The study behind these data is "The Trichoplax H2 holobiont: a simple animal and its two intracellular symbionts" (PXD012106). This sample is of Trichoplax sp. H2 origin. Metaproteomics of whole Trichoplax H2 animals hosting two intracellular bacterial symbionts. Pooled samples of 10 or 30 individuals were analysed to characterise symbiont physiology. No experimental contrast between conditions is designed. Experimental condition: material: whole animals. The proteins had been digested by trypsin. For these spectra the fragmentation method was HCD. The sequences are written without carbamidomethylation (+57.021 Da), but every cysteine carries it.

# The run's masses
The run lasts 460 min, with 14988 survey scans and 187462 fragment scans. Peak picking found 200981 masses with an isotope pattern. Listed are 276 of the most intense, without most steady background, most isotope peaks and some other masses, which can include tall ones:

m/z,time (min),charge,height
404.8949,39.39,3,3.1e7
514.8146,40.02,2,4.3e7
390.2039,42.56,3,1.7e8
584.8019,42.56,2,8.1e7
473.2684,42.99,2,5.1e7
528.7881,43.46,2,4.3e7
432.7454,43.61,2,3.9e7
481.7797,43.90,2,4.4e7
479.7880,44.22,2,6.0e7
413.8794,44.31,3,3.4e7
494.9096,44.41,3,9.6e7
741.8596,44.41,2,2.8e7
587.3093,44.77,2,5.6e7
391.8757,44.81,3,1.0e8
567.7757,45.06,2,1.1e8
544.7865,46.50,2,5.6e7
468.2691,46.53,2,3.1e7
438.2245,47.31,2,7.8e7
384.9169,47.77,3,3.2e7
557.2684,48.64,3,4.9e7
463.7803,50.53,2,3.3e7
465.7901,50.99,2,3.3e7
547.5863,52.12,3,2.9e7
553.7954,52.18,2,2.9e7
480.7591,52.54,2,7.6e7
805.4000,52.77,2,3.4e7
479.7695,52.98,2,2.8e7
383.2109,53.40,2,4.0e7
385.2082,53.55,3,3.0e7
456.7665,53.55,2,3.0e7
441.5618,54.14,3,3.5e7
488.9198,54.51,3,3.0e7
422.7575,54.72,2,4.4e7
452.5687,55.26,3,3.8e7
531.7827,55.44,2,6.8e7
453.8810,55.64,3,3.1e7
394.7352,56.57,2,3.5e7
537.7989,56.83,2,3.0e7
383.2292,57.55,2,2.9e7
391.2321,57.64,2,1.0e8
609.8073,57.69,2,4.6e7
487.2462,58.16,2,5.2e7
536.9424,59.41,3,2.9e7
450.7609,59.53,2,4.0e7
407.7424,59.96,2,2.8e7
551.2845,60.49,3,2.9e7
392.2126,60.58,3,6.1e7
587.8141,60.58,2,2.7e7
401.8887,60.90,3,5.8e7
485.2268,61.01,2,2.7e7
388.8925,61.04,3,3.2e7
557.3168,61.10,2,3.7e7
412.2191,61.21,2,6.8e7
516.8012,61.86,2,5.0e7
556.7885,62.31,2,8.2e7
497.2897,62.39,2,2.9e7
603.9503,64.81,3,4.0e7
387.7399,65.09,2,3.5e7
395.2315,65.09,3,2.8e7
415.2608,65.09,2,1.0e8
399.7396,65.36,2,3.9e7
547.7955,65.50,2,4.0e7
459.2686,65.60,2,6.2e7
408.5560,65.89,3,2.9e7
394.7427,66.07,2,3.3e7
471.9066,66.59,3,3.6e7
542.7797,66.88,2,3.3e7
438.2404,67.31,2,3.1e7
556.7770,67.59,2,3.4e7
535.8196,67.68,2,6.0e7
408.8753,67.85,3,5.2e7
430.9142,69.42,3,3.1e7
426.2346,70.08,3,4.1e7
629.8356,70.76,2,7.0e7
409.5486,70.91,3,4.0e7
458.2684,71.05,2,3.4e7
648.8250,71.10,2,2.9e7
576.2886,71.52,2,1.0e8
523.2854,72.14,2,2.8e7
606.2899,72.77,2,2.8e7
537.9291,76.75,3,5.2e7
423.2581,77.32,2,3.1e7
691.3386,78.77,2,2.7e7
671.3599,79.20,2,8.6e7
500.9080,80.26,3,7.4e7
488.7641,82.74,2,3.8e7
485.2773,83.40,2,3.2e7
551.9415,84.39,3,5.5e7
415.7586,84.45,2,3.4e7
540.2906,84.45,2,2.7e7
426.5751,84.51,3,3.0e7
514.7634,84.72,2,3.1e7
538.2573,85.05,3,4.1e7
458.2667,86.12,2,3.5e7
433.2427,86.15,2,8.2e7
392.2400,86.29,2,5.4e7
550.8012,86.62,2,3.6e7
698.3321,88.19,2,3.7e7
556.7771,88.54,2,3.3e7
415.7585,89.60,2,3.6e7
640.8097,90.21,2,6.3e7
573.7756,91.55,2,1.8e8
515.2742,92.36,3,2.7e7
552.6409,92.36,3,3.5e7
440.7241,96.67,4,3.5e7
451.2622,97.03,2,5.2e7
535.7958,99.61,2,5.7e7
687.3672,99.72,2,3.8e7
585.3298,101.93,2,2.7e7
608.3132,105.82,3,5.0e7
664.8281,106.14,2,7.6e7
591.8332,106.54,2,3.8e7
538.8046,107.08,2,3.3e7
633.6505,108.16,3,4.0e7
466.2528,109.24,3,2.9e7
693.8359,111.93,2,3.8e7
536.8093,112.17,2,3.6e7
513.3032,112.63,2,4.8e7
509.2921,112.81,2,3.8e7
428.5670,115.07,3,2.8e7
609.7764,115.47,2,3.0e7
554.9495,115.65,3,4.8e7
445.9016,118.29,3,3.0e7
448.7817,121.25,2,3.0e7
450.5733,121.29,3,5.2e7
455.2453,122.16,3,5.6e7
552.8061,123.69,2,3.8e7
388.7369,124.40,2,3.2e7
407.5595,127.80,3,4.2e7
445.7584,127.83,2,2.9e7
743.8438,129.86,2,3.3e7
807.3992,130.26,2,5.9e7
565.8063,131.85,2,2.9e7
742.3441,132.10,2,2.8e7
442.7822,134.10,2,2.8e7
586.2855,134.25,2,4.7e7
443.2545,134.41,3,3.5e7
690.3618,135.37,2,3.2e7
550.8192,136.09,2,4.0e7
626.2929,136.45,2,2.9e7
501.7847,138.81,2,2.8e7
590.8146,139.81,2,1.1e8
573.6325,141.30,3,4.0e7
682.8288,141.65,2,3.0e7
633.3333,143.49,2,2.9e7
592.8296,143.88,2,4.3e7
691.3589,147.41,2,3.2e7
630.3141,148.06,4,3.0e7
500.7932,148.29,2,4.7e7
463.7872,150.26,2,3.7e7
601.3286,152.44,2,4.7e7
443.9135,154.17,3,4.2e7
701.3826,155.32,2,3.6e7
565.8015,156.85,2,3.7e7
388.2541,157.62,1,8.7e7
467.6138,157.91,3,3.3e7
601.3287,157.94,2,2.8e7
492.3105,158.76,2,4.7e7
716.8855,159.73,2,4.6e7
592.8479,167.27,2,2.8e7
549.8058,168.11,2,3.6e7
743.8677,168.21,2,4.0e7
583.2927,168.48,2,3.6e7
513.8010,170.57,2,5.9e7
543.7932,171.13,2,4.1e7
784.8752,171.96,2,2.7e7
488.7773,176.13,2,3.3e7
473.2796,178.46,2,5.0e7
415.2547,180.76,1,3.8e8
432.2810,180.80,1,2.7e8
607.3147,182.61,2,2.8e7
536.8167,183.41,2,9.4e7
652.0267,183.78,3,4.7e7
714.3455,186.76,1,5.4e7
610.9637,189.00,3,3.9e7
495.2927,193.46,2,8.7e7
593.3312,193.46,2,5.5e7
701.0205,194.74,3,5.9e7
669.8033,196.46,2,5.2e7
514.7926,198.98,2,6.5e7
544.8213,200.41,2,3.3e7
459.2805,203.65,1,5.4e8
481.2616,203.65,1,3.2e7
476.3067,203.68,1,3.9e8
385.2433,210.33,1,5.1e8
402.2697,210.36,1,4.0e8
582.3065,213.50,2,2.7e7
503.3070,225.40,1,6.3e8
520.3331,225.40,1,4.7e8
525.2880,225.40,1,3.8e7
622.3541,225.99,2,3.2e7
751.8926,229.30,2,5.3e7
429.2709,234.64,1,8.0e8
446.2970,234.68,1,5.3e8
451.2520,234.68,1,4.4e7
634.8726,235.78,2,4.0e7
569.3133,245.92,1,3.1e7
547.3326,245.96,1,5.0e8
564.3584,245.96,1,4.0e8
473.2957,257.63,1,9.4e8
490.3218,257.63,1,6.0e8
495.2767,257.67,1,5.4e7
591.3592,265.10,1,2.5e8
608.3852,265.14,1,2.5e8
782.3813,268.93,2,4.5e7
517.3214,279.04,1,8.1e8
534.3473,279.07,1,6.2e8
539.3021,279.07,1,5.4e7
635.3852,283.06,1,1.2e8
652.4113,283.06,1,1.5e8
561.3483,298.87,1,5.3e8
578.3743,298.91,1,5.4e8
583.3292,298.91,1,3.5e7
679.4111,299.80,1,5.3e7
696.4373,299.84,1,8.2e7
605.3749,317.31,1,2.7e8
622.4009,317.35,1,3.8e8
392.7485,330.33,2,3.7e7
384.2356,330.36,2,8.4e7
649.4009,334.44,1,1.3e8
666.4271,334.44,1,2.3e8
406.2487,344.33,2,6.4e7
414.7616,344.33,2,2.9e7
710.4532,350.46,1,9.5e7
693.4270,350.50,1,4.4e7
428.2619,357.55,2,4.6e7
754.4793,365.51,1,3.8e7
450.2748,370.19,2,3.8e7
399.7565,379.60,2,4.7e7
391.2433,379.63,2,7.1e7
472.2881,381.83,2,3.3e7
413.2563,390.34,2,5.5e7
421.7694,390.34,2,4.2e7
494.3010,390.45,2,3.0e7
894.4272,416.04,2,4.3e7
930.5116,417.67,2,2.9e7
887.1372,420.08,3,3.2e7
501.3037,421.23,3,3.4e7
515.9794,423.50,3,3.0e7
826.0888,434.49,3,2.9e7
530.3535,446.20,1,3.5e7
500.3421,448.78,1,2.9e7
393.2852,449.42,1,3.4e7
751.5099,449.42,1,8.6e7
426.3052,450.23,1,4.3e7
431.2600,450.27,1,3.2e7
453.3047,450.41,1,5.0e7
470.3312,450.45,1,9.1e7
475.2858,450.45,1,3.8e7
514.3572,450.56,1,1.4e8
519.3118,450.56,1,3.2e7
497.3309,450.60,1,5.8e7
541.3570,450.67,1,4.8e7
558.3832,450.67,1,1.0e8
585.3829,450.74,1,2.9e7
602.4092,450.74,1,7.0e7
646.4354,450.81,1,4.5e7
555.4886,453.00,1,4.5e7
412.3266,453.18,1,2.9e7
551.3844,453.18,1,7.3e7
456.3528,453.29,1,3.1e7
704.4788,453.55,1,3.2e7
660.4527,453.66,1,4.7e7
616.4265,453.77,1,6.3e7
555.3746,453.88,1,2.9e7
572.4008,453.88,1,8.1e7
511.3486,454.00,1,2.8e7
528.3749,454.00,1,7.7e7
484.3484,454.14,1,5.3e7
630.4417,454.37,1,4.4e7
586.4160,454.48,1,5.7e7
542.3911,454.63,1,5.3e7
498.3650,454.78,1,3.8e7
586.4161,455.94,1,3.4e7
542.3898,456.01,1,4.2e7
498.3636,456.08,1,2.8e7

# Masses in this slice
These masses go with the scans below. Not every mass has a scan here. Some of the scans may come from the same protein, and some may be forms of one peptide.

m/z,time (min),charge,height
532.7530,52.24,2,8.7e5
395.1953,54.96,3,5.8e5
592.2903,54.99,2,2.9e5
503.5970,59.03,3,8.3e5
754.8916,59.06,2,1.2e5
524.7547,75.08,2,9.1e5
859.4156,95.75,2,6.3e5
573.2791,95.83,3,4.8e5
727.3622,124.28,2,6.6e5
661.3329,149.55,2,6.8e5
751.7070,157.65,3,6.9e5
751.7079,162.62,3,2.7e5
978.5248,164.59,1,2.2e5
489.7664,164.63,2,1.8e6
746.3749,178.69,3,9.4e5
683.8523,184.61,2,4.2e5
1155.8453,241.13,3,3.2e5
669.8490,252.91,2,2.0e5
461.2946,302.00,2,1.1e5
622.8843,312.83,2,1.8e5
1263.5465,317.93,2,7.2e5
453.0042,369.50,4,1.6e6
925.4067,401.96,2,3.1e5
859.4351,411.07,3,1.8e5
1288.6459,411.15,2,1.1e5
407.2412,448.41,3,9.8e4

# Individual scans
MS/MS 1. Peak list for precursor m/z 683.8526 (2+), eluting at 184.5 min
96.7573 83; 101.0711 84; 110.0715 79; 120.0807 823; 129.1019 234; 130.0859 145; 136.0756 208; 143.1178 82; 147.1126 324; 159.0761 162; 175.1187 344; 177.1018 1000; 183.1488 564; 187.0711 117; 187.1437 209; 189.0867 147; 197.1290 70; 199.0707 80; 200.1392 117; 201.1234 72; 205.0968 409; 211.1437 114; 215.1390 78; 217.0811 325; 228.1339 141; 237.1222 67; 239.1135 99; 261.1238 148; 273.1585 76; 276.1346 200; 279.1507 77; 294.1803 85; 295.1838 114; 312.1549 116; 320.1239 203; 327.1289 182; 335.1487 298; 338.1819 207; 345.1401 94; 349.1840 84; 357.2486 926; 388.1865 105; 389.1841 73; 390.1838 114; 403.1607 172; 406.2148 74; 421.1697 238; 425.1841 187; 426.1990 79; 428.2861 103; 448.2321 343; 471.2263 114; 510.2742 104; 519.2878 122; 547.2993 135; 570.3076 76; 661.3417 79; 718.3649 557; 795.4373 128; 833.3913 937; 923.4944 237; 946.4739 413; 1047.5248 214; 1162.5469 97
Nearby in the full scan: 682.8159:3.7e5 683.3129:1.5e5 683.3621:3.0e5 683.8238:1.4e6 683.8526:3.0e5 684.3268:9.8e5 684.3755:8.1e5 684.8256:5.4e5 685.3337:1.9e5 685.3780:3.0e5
Putative peptide: DAGTVQIYGLSSR (90%)
From: Uncharacterized protein (TRIADDRAFT_20906, B3RNZ7, Trichoplax adhaerens)
Assignments:
ion	m/z
imm. Q	101.07
imm. Y	136.08
a2	159.08
y1	175.12
b2	187.07
b4-H2O	327.13
b4	345.14
y3	349.18
b5-H2O	426.20
y5	519.29
y7	795.44
y8	923.49

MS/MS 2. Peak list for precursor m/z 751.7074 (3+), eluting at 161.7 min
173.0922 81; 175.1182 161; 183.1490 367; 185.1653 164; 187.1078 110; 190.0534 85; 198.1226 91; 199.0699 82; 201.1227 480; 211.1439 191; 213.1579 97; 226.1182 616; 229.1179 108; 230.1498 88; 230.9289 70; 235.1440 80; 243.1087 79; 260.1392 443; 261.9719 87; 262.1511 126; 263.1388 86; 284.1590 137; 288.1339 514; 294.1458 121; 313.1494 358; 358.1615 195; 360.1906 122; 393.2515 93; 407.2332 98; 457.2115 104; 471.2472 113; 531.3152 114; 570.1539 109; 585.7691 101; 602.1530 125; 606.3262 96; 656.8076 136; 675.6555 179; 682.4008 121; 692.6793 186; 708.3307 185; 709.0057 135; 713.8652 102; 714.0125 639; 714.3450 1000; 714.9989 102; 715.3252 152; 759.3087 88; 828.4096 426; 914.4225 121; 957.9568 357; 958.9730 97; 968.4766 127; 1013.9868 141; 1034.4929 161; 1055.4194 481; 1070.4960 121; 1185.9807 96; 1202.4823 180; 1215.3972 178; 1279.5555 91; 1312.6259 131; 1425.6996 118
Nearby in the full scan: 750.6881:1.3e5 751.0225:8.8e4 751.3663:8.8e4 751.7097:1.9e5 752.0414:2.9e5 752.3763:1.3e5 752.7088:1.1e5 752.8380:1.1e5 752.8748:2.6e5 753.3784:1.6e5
Putative peptide: LPQSSSEVIAQDNSDKFLM[+15.9949]K (90%)
From: AP-2 complex subunit alpha (TRIADDRAFT_19420, B3RL03, Trichoplax adhaerens)
Assignments:
ion	m/z
a2	183.15
b2	211.14
y2-CH4SO	230.15
y2	294.15
y3	407.23
y11^2	656.81
y5	682.40
y19^3	714.01
y19^3+i	714.35
b8	828.41
y17^2	957.96
y19^2	1070.50
y11	1312.63
y12	1425.70

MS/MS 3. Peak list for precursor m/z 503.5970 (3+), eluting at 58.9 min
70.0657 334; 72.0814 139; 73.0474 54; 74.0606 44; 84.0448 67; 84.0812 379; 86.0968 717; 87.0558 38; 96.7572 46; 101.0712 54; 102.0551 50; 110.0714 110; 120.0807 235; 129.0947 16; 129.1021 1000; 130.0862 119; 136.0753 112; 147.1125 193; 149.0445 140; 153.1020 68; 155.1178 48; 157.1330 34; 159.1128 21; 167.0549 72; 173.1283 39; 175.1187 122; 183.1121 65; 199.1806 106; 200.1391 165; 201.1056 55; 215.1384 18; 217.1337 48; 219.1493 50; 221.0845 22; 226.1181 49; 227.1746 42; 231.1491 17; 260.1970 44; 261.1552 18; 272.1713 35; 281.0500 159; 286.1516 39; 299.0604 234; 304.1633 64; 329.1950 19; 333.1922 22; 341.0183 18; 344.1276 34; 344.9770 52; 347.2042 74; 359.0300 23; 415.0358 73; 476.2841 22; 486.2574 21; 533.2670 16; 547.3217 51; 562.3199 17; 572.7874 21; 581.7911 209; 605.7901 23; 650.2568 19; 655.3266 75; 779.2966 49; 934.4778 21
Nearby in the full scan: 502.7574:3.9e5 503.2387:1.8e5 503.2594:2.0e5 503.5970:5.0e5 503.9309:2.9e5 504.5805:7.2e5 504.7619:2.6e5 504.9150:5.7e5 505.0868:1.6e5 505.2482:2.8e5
Putative peptide: AKFPMDKEQSSIK (99%)
From: AP-2 complex subunit alpha (TRIADDRAFT_19420, B3RL03, Trichoplax adhaerens)
Assignments:
ion	m/z
imm. P	70.07
y1^2	74.06
imm. E-H2O	84.04
imm. K-NH3	84.08
imm. L/I	86.10
imm. Q	101.07
imm. E	102.06
imm. F	120.08
y1-H2O	129.10
y1-NH3	130.09
y1	147.11
b2-NH3	183.11
b2	200.14
y2	260.20
b3-H2O	329.20
internal PMD	344.13
b3	347.20
y9^2	533.27
y5	562.32
b10^2	581.79
y11^2	655.33
y8	934.48

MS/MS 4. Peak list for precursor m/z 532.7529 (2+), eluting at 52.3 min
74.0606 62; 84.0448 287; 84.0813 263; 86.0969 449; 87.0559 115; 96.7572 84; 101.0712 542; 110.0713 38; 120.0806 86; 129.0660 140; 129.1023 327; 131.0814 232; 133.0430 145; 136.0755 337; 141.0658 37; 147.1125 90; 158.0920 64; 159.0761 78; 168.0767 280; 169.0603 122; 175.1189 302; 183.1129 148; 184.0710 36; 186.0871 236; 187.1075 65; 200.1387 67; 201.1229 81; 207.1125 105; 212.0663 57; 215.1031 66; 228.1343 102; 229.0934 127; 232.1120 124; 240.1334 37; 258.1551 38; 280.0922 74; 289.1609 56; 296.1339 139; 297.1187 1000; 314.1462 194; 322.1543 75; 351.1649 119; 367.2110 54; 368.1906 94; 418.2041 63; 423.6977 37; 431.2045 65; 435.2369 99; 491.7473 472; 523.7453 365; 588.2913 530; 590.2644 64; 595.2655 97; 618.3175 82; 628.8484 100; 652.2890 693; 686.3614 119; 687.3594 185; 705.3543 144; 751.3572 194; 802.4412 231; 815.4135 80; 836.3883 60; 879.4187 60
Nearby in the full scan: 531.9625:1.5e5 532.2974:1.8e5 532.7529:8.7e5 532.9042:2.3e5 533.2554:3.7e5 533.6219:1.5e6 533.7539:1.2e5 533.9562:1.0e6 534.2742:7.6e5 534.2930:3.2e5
Putative peptide: QGQVGCLM[+15.9949]R (99%)
From: AP-2 complex subunit alpha (TRIADDRAFT_19420, B3RL03, Trichoplax adhaerens)
Assignments:
ion	m/z
imm. Q-NH3	84.04
imm. L/I	86.10
a1	101.07
imm. C(cam)	133.04
a2	158.09
b2-H2O	168.08
b2-NH3	169.06
y1	175.12
b2	186.09
internal QV-CO	200.14
internal QV	228.13
y2-CH4SO	258.16
b3-H2O	296.13
b3-NH3	297.12
b3	314.15
y2	322.15
y3	435.24
prec-H2O^2	523.75
y5-CH4SO	588.29
y4	595.27
y5	652.29
y6-CH4SO	687.36
y6	751.36
y7-CH4SO	815.41
y7	879.42

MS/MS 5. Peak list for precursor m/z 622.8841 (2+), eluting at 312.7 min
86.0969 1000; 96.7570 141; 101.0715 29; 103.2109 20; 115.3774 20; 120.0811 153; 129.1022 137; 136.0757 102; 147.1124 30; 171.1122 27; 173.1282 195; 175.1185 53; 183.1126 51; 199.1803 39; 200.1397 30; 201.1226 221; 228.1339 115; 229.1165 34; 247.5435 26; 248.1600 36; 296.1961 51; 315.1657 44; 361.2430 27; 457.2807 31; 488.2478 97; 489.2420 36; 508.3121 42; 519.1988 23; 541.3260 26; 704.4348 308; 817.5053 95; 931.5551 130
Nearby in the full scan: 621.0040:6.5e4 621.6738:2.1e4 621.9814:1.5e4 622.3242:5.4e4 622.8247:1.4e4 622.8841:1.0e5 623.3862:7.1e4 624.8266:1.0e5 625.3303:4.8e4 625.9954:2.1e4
Putative peptide: LSLNLPVFLTK (99%)
From: AP-2 complex subunit alpha (TRIADDRAFT_19420, B3RL03, Trichoplax adhaerens)
Assignments:
ion	m/z
imm. L/I	86.10
imm. F	120.08
y1-H2O	129.10
y1	147.11
a2	173.13
b2-H2O	183.11
internal LN-CO	200.14
b2	201.12
internal LN	228.13
y2	248.16
b3-H2O	296.20
internal SLN	315.17
y3	361.24
y8-H2O^2	457.28
y4	508.31
b5	541.33
y6	704.43
y7	817.51
y8	931.56

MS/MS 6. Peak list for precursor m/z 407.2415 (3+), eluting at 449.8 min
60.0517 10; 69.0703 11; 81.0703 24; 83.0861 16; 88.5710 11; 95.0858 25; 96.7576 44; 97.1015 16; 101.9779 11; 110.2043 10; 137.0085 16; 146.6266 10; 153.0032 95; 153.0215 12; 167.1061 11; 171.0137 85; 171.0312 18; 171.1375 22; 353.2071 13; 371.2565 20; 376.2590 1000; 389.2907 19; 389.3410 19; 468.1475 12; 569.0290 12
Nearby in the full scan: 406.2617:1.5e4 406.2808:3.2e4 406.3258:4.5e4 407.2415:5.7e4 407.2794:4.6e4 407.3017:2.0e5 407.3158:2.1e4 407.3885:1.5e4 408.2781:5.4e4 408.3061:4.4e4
Putative peptide: unassigned

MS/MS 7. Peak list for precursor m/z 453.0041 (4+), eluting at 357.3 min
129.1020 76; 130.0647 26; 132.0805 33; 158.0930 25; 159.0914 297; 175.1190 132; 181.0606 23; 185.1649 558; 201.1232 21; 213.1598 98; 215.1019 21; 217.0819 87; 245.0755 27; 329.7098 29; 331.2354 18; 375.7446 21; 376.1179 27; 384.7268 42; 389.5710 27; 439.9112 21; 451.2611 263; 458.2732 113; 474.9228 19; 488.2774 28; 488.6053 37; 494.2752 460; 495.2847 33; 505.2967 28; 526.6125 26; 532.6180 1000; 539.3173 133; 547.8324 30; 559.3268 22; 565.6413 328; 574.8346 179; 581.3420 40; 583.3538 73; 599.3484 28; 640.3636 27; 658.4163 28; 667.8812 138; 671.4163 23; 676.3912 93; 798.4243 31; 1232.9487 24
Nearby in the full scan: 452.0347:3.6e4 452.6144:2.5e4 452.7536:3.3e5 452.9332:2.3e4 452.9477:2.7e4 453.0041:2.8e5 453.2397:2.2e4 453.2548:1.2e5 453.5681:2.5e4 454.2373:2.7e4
Putative peptide: unknown

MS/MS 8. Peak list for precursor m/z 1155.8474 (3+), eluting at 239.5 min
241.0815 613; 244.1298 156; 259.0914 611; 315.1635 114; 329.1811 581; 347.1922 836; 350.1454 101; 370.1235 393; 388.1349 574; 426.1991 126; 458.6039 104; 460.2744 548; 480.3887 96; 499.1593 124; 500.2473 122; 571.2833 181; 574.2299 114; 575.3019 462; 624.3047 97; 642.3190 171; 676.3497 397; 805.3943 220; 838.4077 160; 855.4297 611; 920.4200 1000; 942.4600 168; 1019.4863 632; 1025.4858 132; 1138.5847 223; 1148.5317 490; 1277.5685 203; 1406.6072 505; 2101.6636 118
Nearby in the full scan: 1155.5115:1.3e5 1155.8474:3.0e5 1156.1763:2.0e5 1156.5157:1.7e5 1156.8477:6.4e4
Putative peptide: unknown

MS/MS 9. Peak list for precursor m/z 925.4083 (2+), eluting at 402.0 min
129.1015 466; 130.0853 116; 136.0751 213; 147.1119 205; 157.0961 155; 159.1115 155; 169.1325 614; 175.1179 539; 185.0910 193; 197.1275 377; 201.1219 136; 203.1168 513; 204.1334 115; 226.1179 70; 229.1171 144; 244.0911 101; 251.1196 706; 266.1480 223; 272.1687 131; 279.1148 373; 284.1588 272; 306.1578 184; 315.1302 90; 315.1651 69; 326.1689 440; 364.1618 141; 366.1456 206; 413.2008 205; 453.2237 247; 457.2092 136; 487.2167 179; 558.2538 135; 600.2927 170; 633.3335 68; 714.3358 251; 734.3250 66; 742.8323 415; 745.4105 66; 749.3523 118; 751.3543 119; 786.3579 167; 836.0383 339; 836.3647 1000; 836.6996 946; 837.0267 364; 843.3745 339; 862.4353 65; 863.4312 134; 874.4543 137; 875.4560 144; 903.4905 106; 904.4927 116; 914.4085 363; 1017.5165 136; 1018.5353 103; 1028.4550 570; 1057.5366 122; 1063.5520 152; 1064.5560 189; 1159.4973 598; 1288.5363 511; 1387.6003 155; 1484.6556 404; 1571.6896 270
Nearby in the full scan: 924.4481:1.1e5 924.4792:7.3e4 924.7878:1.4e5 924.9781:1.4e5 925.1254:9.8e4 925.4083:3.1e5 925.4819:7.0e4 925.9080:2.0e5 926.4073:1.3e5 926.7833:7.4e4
Putative peptide: FMSPVEMNAENFFMR (99%)
From: AP-2 complex subunit alpha (TRIADDRAFT_19420, B3RL03, Trichoplax adhaerens)
Assignments:
ion	m/z
y1	175.12
a2	251.12
internal SPV-H2O	266.15
b2	279.11
internal SPV	284.16
y2	306.16
internal NAE	315.13
internal PVE	326.17
b3	366.15
internal SPVE	413.20
y3	453.22
internal PVEM	457.21
y4	600.29
y5	714.34
y12-NH3^2	734.33
y12^2	742.83
y6	843.37
y7	914.41
y8	1028.46
y9	1159.50
y10	1288.54
y11	1387.60
y12	1484.66
y13	1571.69

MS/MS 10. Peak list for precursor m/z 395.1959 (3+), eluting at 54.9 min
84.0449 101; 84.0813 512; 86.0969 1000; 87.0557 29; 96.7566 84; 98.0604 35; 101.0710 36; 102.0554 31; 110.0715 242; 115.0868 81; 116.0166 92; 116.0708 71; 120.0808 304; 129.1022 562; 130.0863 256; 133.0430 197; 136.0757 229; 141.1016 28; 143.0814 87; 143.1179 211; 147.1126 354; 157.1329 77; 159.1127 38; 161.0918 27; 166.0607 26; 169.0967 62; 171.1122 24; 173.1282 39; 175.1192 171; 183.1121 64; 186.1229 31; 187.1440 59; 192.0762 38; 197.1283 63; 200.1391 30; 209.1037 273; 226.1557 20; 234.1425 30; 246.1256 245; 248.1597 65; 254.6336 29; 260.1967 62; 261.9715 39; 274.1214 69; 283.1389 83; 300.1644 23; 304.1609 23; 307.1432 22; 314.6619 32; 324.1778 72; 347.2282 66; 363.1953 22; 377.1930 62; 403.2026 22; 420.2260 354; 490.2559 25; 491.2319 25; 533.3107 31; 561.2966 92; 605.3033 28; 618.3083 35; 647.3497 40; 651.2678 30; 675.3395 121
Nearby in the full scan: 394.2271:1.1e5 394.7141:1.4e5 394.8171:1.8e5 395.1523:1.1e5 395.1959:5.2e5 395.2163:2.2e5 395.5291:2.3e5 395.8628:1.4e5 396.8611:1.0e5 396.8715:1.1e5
Putative peptide: AHPANCICLK (99%)
From: Uncharacterized protein (TRIADDRAFT_20906, B3RNZ7, Trichoplax adhaerens)
Assignments:
ion	m/z
imm. K-NH3	84.08
imm. L/I	86.10
imm. N	87.06
imm. H	110.07
y1-H2O	129.10
y1-NH3	130.09
imm. C(cam)	133.04
internal PA-CO	141.10
y1	147.11
internal PA	169.10
b2	209.10
b5^2	246.13
y2	260.20
internal CI	274.12
internal PAN	283.14
b4	377.19
y3-NH3	403.20
y3	420.23
b5	491.23
y4	533.31
b6	651.27

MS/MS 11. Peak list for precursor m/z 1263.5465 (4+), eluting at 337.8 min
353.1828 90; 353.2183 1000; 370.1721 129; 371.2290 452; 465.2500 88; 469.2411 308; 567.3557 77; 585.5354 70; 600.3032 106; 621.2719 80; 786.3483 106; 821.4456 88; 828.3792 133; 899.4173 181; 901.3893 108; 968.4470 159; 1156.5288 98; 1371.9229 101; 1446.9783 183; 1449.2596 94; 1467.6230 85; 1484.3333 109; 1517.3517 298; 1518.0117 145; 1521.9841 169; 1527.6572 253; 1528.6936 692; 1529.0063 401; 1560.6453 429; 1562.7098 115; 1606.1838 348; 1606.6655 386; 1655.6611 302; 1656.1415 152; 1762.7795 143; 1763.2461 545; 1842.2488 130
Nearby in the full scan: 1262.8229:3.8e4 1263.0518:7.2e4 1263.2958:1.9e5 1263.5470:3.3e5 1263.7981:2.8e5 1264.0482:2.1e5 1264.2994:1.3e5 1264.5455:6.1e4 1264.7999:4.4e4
Putative peptide: unknown

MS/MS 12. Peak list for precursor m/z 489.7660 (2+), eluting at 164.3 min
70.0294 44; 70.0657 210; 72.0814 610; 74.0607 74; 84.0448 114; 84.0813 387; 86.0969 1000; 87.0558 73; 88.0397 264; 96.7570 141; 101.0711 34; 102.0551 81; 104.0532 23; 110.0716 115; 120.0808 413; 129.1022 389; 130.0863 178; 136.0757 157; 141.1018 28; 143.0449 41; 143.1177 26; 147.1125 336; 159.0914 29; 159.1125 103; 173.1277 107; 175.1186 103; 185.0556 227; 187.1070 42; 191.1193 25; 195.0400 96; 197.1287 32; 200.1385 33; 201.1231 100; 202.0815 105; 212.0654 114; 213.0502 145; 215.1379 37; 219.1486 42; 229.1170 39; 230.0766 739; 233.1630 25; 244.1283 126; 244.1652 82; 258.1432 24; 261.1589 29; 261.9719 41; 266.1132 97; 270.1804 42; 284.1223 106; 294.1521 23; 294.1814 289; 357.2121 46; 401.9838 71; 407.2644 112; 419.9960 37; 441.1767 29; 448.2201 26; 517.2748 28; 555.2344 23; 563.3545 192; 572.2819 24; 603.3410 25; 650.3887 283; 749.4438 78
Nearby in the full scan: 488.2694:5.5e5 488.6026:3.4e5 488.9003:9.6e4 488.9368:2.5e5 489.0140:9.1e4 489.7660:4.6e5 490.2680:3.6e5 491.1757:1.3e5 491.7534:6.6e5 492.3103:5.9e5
Putative peptide: DNVSGVLFK (99%)
From: AP-2 complex subunit alpha (TRIADDRAFT_19420, B3RL03, Trichoplax adhaerens)
Assignments:
ion	m/z
imm. V	72.08
imm. K-NH3	84.08
imm. L/I	86.10
imm. N	87.06
a1	88.04
imm. F	120.08
y1-H2O	129.10
y1-NH3	130.09
y1	147.11
internal VS-CO	159.11
internal VS	187.11
a2	202.08
b2-H2O	212.07
b2-NH3	213.05
b2	230.08
internal LF-CO	233.16
internal VSG	244.13
internal LF	261.16
internal GVL	270.18
y2	294.18
internal SGVL	357.21
y3	407.26
b6-NH3	555.23
y5	563.35
y6	650.39

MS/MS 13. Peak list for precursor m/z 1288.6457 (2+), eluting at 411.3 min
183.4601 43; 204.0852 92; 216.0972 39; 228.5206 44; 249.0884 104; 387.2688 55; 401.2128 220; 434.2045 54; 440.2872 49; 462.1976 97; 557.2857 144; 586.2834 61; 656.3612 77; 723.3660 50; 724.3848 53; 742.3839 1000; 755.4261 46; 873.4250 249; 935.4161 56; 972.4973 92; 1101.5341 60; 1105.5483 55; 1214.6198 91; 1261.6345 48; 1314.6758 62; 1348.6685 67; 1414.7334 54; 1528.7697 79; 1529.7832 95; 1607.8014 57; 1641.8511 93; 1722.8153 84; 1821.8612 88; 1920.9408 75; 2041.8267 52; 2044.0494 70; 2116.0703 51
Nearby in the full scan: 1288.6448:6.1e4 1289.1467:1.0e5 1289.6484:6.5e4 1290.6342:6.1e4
Putative peptide: M[+15.9949]TNVASSEVLNTVLEVMPPFPER (99%)
From: AP-2 complex subunit alpha (TRIADDRAFT_19420, B3RL03, Trichoplax adhaerens)
Assignments:
ion	m/z
internal TN	216.10
b2	249.09
y3	401.21
a4	434.20
b4	462.20
y6-H2O	724.38
y6	742.38
y7	873.43
b9	935.42
y8	972.50
y9	1101.53
y10	1214.62
y12	1414.73
y13	1528.77
y13+i	1529.78
y14	1641.85
y18	2044.05

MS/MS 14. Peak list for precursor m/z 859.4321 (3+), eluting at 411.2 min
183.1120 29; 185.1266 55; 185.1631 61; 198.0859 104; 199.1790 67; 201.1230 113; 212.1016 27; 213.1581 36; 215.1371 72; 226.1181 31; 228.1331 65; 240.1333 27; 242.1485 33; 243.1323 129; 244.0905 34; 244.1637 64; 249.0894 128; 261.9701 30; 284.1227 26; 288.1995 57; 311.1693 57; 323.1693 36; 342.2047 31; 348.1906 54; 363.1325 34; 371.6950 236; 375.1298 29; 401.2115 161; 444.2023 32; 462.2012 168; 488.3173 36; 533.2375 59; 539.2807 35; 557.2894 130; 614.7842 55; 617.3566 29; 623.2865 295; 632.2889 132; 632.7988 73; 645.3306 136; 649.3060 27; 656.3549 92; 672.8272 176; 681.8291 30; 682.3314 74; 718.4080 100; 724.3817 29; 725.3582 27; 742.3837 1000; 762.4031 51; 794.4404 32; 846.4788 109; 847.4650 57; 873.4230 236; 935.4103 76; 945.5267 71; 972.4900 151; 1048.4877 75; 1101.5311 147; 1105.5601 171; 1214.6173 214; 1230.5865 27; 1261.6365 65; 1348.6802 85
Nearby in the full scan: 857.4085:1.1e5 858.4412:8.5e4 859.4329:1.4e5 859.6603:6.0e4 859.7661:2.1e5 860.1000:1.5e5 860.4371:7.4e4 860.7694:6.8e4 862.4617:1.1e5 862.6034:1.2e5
The same neutral mass as scan 13, at another charge and at about the same time. Recurring here: scan 13's b4, b9, y3, y6, y7, y8, y9 and y10.
Putative peptide: M[+15.9949]TNVASSEVLNTVLEVMPPFPER (99%)
From: AP-2 complex subunit alpha (TRIADDRAFT_19420, B3RL03, Trichoplax adhaerens)
Assignments:
ion	m/z
internal TV-H2O	183.11
internal VL-CO	185.16
internal TV	201.12
internal VL	213.16
internal LE-CO	215.14
internal LN	228.13
internal LE	243.13
b2	249.09
y5^2	323.17
b3	363.13
y6^2	371.70
y3	401.21
b4	462.20
b5	533.24
y5	645.33
y6-NH3	725.36
y6	742.38
y7	873.42
b9	935.41
y8	972.49
b10	1048.49
y9	1101.53
y10	1214.62

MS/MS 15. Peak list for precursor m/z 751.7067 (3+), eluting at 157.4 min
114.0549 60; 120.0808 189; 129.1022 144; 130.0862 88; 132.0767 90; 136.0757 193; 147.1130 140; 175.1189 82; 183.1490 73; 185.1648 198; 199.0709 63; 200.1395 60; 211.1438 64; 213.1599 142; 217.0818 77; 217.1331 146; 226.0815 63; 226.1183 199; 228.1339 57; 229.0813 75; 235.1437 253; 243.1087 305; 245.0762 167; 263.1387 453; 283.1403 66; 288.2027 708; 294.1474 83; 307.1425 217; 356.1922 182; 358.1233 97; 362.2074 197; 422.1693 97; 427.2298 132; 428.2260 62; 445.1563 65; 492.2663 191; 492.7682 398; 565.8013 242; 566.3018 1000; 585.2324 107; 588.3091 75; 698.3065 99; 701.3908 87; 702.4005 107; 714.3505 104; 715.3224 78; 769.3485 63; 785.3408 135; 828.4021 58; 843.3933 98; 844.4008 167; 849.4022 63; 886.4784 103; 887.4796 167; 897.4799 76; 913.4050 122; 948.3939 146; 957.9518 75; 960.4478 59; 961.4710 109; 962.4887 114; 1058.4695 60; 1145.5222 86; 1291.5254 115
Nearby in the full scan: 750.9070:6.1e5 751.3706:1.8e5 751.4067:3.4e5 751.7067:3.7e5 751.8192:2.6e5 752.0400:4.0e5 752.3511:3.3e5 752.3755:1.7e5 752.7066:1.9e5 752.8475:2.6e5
Same precursor as scan 2, but 4 min earlier. Recurring here: scan 2's b2, b8, y2 and y17^2.
Putative peptide: LPQSSSEVIAQDNSDKFLM[+15.9949]K (90%)
From: AP-2 complex subunit alpha (TRIADDRAFT_19420, B3RL03, Trichoplax adhaerens)
Assignments:
ion	m/z
imm. F	120.08
y1-H2O	129.10
y1-NH3	130.09
y1	147.11
a2	183.15
b2	211.14
y2	294.15
b8	828.40
y17^2	957.95

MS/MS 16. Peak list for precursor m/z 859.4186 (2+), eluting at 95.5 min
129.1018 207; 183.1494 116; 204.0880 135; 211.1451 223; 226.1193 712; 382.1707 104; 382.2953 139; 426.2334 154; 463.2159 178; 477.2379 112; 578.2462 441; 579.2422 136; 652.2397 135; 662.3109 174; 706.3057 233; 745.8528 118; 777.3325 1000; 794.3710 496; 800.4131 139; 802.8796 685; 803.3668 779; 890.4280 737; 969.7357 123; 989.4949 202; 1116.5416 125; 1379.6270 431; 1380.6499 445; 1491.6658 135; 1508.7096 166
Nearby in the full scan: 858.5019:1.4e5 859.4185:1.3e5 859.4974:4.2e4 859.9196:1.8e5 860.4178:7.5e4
Compared with scan 2, this peptide measures about 535.28 Da lighter. The peaks in common include that scan's b2. Moved by the same mass: that scan's y11 to 777.33 (y7 here), y12 to 890.43 (y8 here).
Putative peptide: LPQSSSEVIAQDNSDK (99%)
From: AP-2 complex subunit alpha (TRIADDRAFT_19420, B3RL03, Trichoplax adhaerens)
Assignments:
ion	m/z
y1-H2O	129.10
a2	183.15
b2	211.15
internal PQ	226.12
b4	426.23
y4	463.22
y5	578.25
y6	706.31
y7	777.33
y15-NH3^2	794.37
y15^2	802.88
y8	890.43
y9	989.49
y13	1379.63

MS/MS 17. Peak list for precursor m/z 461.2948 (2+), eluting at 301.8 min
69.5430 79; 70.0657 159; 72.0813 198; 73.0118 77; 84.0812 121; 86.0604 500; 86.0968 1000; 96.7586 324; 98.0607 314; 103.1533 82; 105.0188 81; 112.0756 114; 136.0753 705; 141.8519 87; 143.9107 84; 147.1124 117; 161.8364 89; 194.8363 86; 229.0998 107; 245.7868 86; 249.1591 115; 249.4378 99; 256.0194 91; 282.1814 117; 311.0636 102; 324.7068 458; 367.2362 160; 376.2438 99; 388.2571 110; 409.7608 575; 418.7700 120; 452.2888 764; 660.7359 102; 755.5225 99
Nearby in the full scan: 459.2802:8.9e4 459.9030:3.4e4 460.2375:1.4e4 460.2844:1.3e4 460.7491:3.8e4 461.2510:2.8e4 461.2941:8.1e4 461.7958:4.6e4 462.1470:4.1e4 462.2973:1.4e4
Putative peptide: no confident match

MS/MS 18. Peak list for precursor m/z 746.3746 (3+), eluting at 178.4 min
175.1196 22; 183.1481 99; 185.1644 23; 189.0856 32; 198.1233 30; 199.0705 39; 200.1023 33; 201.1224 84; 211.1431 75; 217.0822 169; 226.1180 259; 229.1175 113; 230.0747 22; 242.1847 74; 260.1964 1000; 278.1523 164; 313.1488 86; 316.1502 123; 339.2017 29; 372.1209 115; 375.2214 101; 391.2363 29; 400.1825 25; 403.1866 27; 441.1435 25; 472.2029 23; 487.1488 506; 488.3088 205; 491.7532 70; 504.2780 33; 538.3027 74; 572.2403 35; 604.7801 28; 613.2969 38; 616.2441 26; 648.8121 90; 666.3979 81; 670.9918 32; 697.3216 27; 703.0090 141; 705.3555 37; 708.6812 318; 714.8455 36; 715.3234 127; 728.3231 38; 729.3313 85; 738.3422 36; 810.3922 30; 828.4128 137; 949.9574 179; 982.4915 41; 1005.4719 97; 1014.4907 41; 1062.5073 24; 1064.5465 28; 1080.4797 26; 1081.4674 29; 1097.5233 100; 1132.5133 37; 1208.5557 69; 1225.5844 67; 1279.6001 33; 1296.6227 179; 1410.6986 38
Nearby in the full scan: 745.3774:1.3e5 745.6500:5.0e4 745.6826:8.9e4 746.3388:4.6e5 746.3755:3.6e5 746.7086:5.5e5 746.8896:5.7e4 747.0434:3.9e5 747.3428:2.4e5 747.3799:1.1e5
Against scan 15, this peptide measures about 16.00 Da lighter. Shared peaks include that scan's b2 and b8. Shifted by that mass, divided by the ion's charge: scan 15's y2 to 278.15, y17^2 to 949.96.
Putative peptide: LPQSSSEVIAQDNSDKFLMK (99%)
From: AP-2 complex subunit alpha (TRIADDRAFT_19420, B3RL03, Trichoplax adhaerens)
Assignments:
ion	m/z
a2	183.15
b2	211.14
y2	278.15
internal PQS	313.15
internal SEV	316.15
b3	339.20
y3	391.24
internal PQSS	400.18
y8^2	491.75
internal DKFL	504.28
y4	538.30
y10-NH3^2	604.78
y10^2	613.30
y11^2	648.81
y5	666.40
y12^2	705.36
y19^3	708.68
b7	729.33
b8-H2O	810.39
b8	828.41
y17^2	949.96
y8	982.49
y18-NH3^2	1005.47
y19^2	1062.51
y9	1097.52
y10-NH3	1208.56
y10	1225.58
y11-NH3	1279.60
y11	1296.62

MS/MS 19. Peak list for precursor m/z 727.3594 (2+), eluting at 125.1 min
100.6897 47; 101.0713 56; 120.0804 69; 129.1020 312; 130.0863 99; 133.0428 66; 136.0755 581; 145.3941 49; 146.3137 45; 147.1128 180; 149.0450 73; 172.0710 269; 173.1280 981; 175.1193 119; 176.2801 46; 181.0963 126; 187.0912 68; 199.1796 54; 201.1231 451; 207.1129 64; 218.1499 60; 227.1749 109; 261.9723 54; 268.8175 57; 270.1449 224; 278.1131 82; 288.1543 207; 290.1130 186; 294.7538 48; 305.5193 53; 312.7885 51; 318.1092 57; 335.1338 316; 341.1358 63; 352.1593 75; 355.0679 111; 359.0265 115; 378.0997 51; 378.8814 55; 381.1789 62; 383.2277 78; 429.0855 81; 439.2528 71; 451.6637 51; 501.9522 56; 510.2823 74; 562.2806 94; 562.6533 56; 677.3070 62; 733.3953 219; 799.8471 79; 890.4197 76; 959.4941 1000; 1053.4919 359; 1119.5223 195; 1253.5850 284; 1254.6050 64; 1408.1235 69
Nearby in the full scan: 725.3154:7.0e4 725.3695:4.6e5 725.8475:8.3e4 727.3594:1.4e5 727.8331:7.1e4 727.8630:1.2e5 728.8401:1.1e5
Putative peptide: TVSIYNVDNETAK (99%)
From: Uncharacterized protein (TRIADDRAFT_20906, B3RNZ7, Trichoplax adhaerens)
Assignments:
ion	m/z
y1-H2O	129.10
y1-NH3	130.09
imm. Y	136.08
y1	147.11
a2	173.13
b2	201.12
y2	218.15
b3-H2O	270.14
internal YN	278.11
b3	288.15
b4-H2O	383.23
y5	562.28
y6	677.31
y8	890.42
y9	1053.49
y11	1253.59
Probable co-eluting peptide: GNYCPEGAYGPIR [z=2] - b2 172.07, y1 175.12, b3 335.13, y7 733.40, y9 959.49, y10 1119.52

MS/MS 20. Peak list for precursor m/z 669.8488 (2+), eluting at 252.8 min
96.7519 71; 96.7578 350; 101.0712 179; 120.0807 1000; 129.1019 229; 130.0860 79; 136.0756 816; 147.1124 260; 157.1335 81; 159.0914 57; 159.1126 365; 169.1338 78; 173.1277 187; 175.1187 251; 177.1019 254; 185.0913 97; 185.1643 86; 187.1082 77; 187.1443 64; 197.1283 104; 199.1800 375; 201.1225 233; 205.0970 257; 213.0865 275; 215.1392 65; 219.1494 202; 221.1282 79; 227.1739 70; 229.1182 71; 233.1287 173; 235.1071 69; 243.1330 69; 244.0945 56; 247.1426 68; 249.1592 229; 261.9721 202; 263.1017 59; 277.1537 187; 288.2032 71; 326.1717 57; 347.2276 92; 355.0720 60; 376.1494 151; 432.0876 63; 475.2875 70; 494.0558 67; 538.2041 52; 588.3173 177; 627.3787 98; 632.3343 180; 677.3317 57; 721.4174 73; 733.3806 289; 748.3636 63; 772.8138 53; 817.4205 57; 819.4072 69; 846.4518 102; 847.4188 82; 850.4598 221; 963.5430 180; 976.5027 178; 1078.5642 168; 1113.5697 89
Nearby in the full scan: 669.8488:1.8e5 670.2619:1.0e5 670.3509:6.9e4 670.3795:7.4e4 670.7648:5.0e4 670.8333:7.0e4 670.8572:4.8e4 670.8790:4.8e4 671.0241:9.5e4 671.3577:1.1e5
Putative peptide: YPDLEFVQSLK (99%)
From: Uncharacterized protein (TRIADDRAFT_20906, B3RNZ7, Trichoplax adhaerens)
Assignments:
ion	m/z
imm. Q	101.07
imm. F	120.08
y1-H2O	129.10
y1-NH3	130.09
imm. Y	136.08
y1	147.11
a2	233.13
internal PDL	326.17
y3	347.23
b3	376.15
y4	475.29
y10^2	588.32
y6	721.42
y7	850.46
y8	963.54
y9	1078.56

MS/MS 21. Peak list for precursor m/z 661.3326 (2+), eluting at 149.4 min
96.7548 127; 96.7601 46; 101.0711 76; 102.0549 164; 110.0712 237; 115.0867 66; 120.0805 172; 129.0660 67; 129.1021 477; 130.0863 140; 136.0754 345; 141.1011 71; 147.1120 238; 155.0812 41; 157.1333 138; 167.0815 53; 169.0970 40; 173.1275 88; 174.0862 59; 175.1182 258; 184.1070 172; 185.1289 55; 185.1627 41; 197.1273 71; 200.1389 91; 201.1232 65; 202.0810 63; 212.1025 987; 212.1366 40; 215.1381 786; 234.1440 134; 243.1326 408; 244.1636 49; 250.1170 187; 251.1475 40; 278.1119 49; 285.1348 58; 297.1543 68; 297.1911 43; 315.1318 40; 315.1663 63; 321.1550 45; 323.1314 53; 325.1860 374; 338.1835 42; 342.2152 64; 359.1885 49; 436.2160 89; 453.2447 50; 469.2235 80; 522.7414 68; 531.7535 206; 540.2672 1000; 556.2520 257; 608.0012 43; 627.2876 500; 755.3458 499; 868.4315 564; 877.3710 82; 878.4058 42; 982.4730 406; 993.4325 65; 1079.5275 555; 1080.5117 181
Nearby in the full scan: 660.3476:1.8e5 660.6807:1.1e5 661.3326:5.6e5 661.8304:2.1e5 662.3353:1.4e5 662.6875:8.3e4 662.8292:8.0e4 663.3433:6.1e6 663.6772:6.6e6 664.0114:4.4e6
Putative peptide: LEPNLQASMYR (99%)
From: AP-2 complex subunit alpha (TRIADDRAFT_19420, B3RL03, Trichoplax adhaerens)
Assignments:
ion	m/z
imm. Q	101.07
imm. E	102.05
imm. Y	136.08
y1	175.12
internal PN-CO	184.11
internal PN	212.10
a2	215.14
b2	243.13
y2-NH3	321.16
internal PNL	325.19
y2	338.18
b4-H2O	436.22
internal PNLQ	453.24
y3	469.22
y9-NH3^2	531.75
y9^2	540.27
y4	556.25
y5	627.29
y6	755.35
y7	868.43
y8	982.47
y9	1079.53

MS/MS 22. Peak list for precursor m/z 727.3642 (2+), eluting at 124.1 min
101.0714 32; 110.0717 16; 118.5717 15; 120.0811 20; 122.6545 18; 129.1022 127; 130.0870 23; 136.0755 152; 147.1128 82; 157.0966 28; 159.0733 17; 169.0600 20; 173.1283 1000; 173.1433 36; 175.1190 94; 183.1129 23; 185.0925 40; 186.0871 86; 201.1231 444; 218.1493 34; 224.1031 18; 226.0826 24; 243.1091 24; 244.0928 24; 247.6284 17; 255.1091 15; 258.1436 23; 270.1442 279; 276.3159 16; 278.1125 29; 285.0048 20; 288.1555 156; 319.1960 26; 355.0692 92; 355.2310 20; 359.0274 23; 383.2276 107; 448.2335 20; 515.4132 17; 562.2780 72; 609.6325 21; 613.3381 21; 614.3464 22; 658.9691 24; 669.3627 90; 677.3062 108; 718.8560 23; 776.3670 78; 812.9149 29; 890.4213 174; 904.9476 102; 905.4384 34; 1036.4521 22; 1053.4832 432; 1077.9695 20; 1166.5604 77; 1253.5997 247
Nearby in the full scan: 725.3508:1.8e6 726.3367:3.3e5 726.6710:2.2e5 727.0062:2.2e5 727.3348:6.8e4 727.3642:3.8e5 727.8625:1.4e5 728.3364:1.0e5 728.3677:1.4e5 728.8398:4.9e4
Same precursor as scan 19. Shared peaks include scan 19's b3, y1, y2, y5, y6, y8, y9 and y11.
Putative peptide: TVSIYNVDNETAK (99%)
From: Uncharacterized protein (TRIADDRAFT_20906, B3RNZ7, Trichoplax adhaerens)
Assignments:
ion	m/z
y1-H2O	129.10
y1-NH3	130.09
imm. Y	136.08
y1	147.11
a2	173.13
b2-H2O	183.11
b2	201.12
y2	218.15
internal NE-H2O	226.08
internal NE	244.09
b3-H2O	270.14
internal YN	278.11
b3	288.16
y3	319.20
b4-H2O	383.23
y4	448.23
y5	562.28
y6	677.31
prec-NH3^2	718.86
y7	776.37
y8	890.42
y9-NH3	1036.45
y9	1053.48
y10	1166.56
y11	1253.60

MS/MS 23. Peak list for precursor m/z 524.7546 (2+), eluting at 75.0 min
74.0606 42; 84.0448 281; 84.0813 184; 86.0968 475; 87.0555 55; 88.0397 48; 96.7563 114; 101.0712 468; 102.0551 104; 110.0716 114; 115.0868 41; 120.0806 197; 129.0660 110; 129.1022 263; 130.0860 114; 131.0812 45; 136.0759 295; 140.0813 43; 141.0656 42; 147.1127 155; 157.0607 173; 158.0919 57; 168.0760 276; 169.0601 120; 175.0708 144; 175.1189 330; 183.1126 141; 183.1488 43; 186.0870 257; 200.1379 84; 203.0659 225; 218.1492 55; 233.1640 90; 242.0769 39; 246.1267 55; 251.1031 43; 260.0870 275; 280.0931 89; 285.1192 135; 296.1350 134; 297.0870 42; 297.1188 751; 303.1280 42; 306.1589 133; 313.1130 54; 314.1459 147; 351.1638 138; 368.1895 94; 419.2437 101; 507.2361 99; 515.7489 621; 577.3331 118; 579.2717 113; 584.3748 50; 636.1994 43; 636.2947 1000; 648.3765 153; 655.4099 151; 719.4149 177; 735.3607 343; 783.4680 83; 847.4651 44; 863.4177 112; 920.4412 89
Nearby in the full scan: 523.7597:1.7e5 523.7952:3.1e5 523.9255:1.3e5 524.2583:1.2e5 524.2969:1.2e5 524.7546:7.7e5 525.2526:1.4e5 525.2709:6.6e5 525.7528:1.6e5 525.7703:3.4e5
Compared with scan 4, the neutral mass is about 16.00 Da lighter. Shared peaks include scan 4's b2, b3 and y1. Shifted by that mass: that scan's y2 to 306.16, y3 to 419.24, y4 to 579.27, y5 to 636.29, y6 to 735.36.
Putative peptide: QGQVGCLMR (99%)
From: AP-2 complex subunit alpha (TRIADDRAFT_19420, B3RL03, Trichoplax adhaerens)
Assignments:
ion	m/z
imm. Q-NH3	84.04
imm. L/I	86.10
a1	101.07
a2	158.09
b2-H2O	168.08
b2-NH3	169.06
y1	175.12
b2	186.09
b3-H2O	296.14
b3-NH3	297.12
y2	306.16
b3	314.15
y6^2	368.19
y3	419.24
prec-H2O^2	515.75
y4	579.27
y5	636.29
y6	735.36
y7	863.42
y8	920.44
Probable co-eluting peptide: SDGAAAVM[+15.9949]LAK [z=2] - y1 147.11, b2 203.07, y2 218.15, b3 260.09, y5 577.33, y6 648.38, y7 719.41, y9 847.47

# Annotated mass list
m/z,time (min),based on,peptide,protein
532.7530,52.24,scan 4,QGQVGCLM[+15.9949]R,AP-2 complex subunit alpha (B3RL03)
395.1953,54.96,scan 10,AHPANCICLK,Uncharacterized protein (B3RNZ7)
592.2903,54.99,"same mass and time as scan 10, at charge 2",AHPANCICLK,Uncharacterized protein (B3RNZ7)
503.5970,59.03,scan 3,AKFPMDKEQSSIK,AP-2 complex subunit alpha (B3RL03)
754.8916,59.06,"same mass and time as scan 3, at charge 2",AKFPMDKEQSSIK,AP-2 complex subunit alpha (B3RL03)
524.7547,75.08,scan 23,QGQVGCLMR,AP-2 complex subunit alpha (B3RL03)
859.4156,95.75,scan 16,LPQSSSEVIAQDNSDK,AP-2 complex subunit alpha (B3RL03)
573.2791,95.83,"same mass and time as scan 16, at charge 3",LPQSSSEVIAQDNSDK,AP-2 complex subunit alpha (B3RL03)
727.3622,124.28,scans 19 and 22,TVSIYNVDNETAK,Uncharacterized protein (B3RNZ7)
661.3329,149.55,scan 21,LEPNLQASMYR,AP-2 complex subunit alpha (B3RL03)
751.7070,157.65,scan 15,LPQSSSEVIAQDNSDKFLM[+15.9949]K,AP-2 complex subunit alpha (B3RL03)
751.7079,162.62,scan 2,LPQSSSEVIAQDNSDKFLM[+15.9949]K,AP-2 complex subunit alpha (B3RL03)
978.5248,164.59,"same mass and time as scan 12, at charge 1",DNVSGVLFK,AP-2 complex subunit alpha (B3RL03)
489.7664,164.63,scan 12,DNVSGVLFK,AP-2 complex subunit alpha (B3RL03)
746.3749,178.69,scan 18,LPQSSSEVIAQDNSDKFLMK,AP-2 complex subunit alpha (B3RL03)
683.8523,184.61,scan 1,DAGTVQIYGLSSR,Uncharacterized protein (B3RNZ7)
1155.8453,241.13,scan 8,not assigned,-
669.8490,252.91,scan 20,YPDLEFVQSLK,Uncharacterized protein (B3RNZ7)
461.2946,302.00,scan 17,not assigned,-
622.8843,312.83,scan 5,LSLNLPVFLTK,AP-2 complex subunit alpha (B3RL03)
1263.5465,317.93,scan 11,not assigned,-
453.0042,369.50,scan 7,not assigned,-
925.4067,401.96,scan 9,FMSPVEMNAENFFMR,AP-2 complex subunit alpha (B3RL03)
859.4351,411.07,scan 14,M[+15.9949]TNVASSEVLNTVLEVMPPFPER,AP-2 complex subunit alpha (B3RL03)
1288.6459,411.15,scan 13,M[+15.9949]TNVASSEVLNTVLEVMPPFPER,AP-2 complex subunit alpha (B3RL03)
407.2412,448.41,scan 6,not assigned,-

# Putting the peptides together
- Scans 1, 10, 19, 20 and 22: 4 peptides of Uncharacterized protein (TRIADDRAFT_20906, B3RNZ7, Trichoplax adhaerens). These scans cover residues 61-73, 194-214 and 318-330 of its 331 residues.
- Scans 2, 3, 4, 5, 9, 12, 13, 14, 15, 16, 18, 21 and 23: 9 peptides of AP-2 complex subunit alpha (TRIADDRAFT_19420, B3RL03, Trichoplax adhaerens). These scans cover residues 585-607, 690-709, 808-833, 850-862, 891-910 and 918-926 of its 932 residues.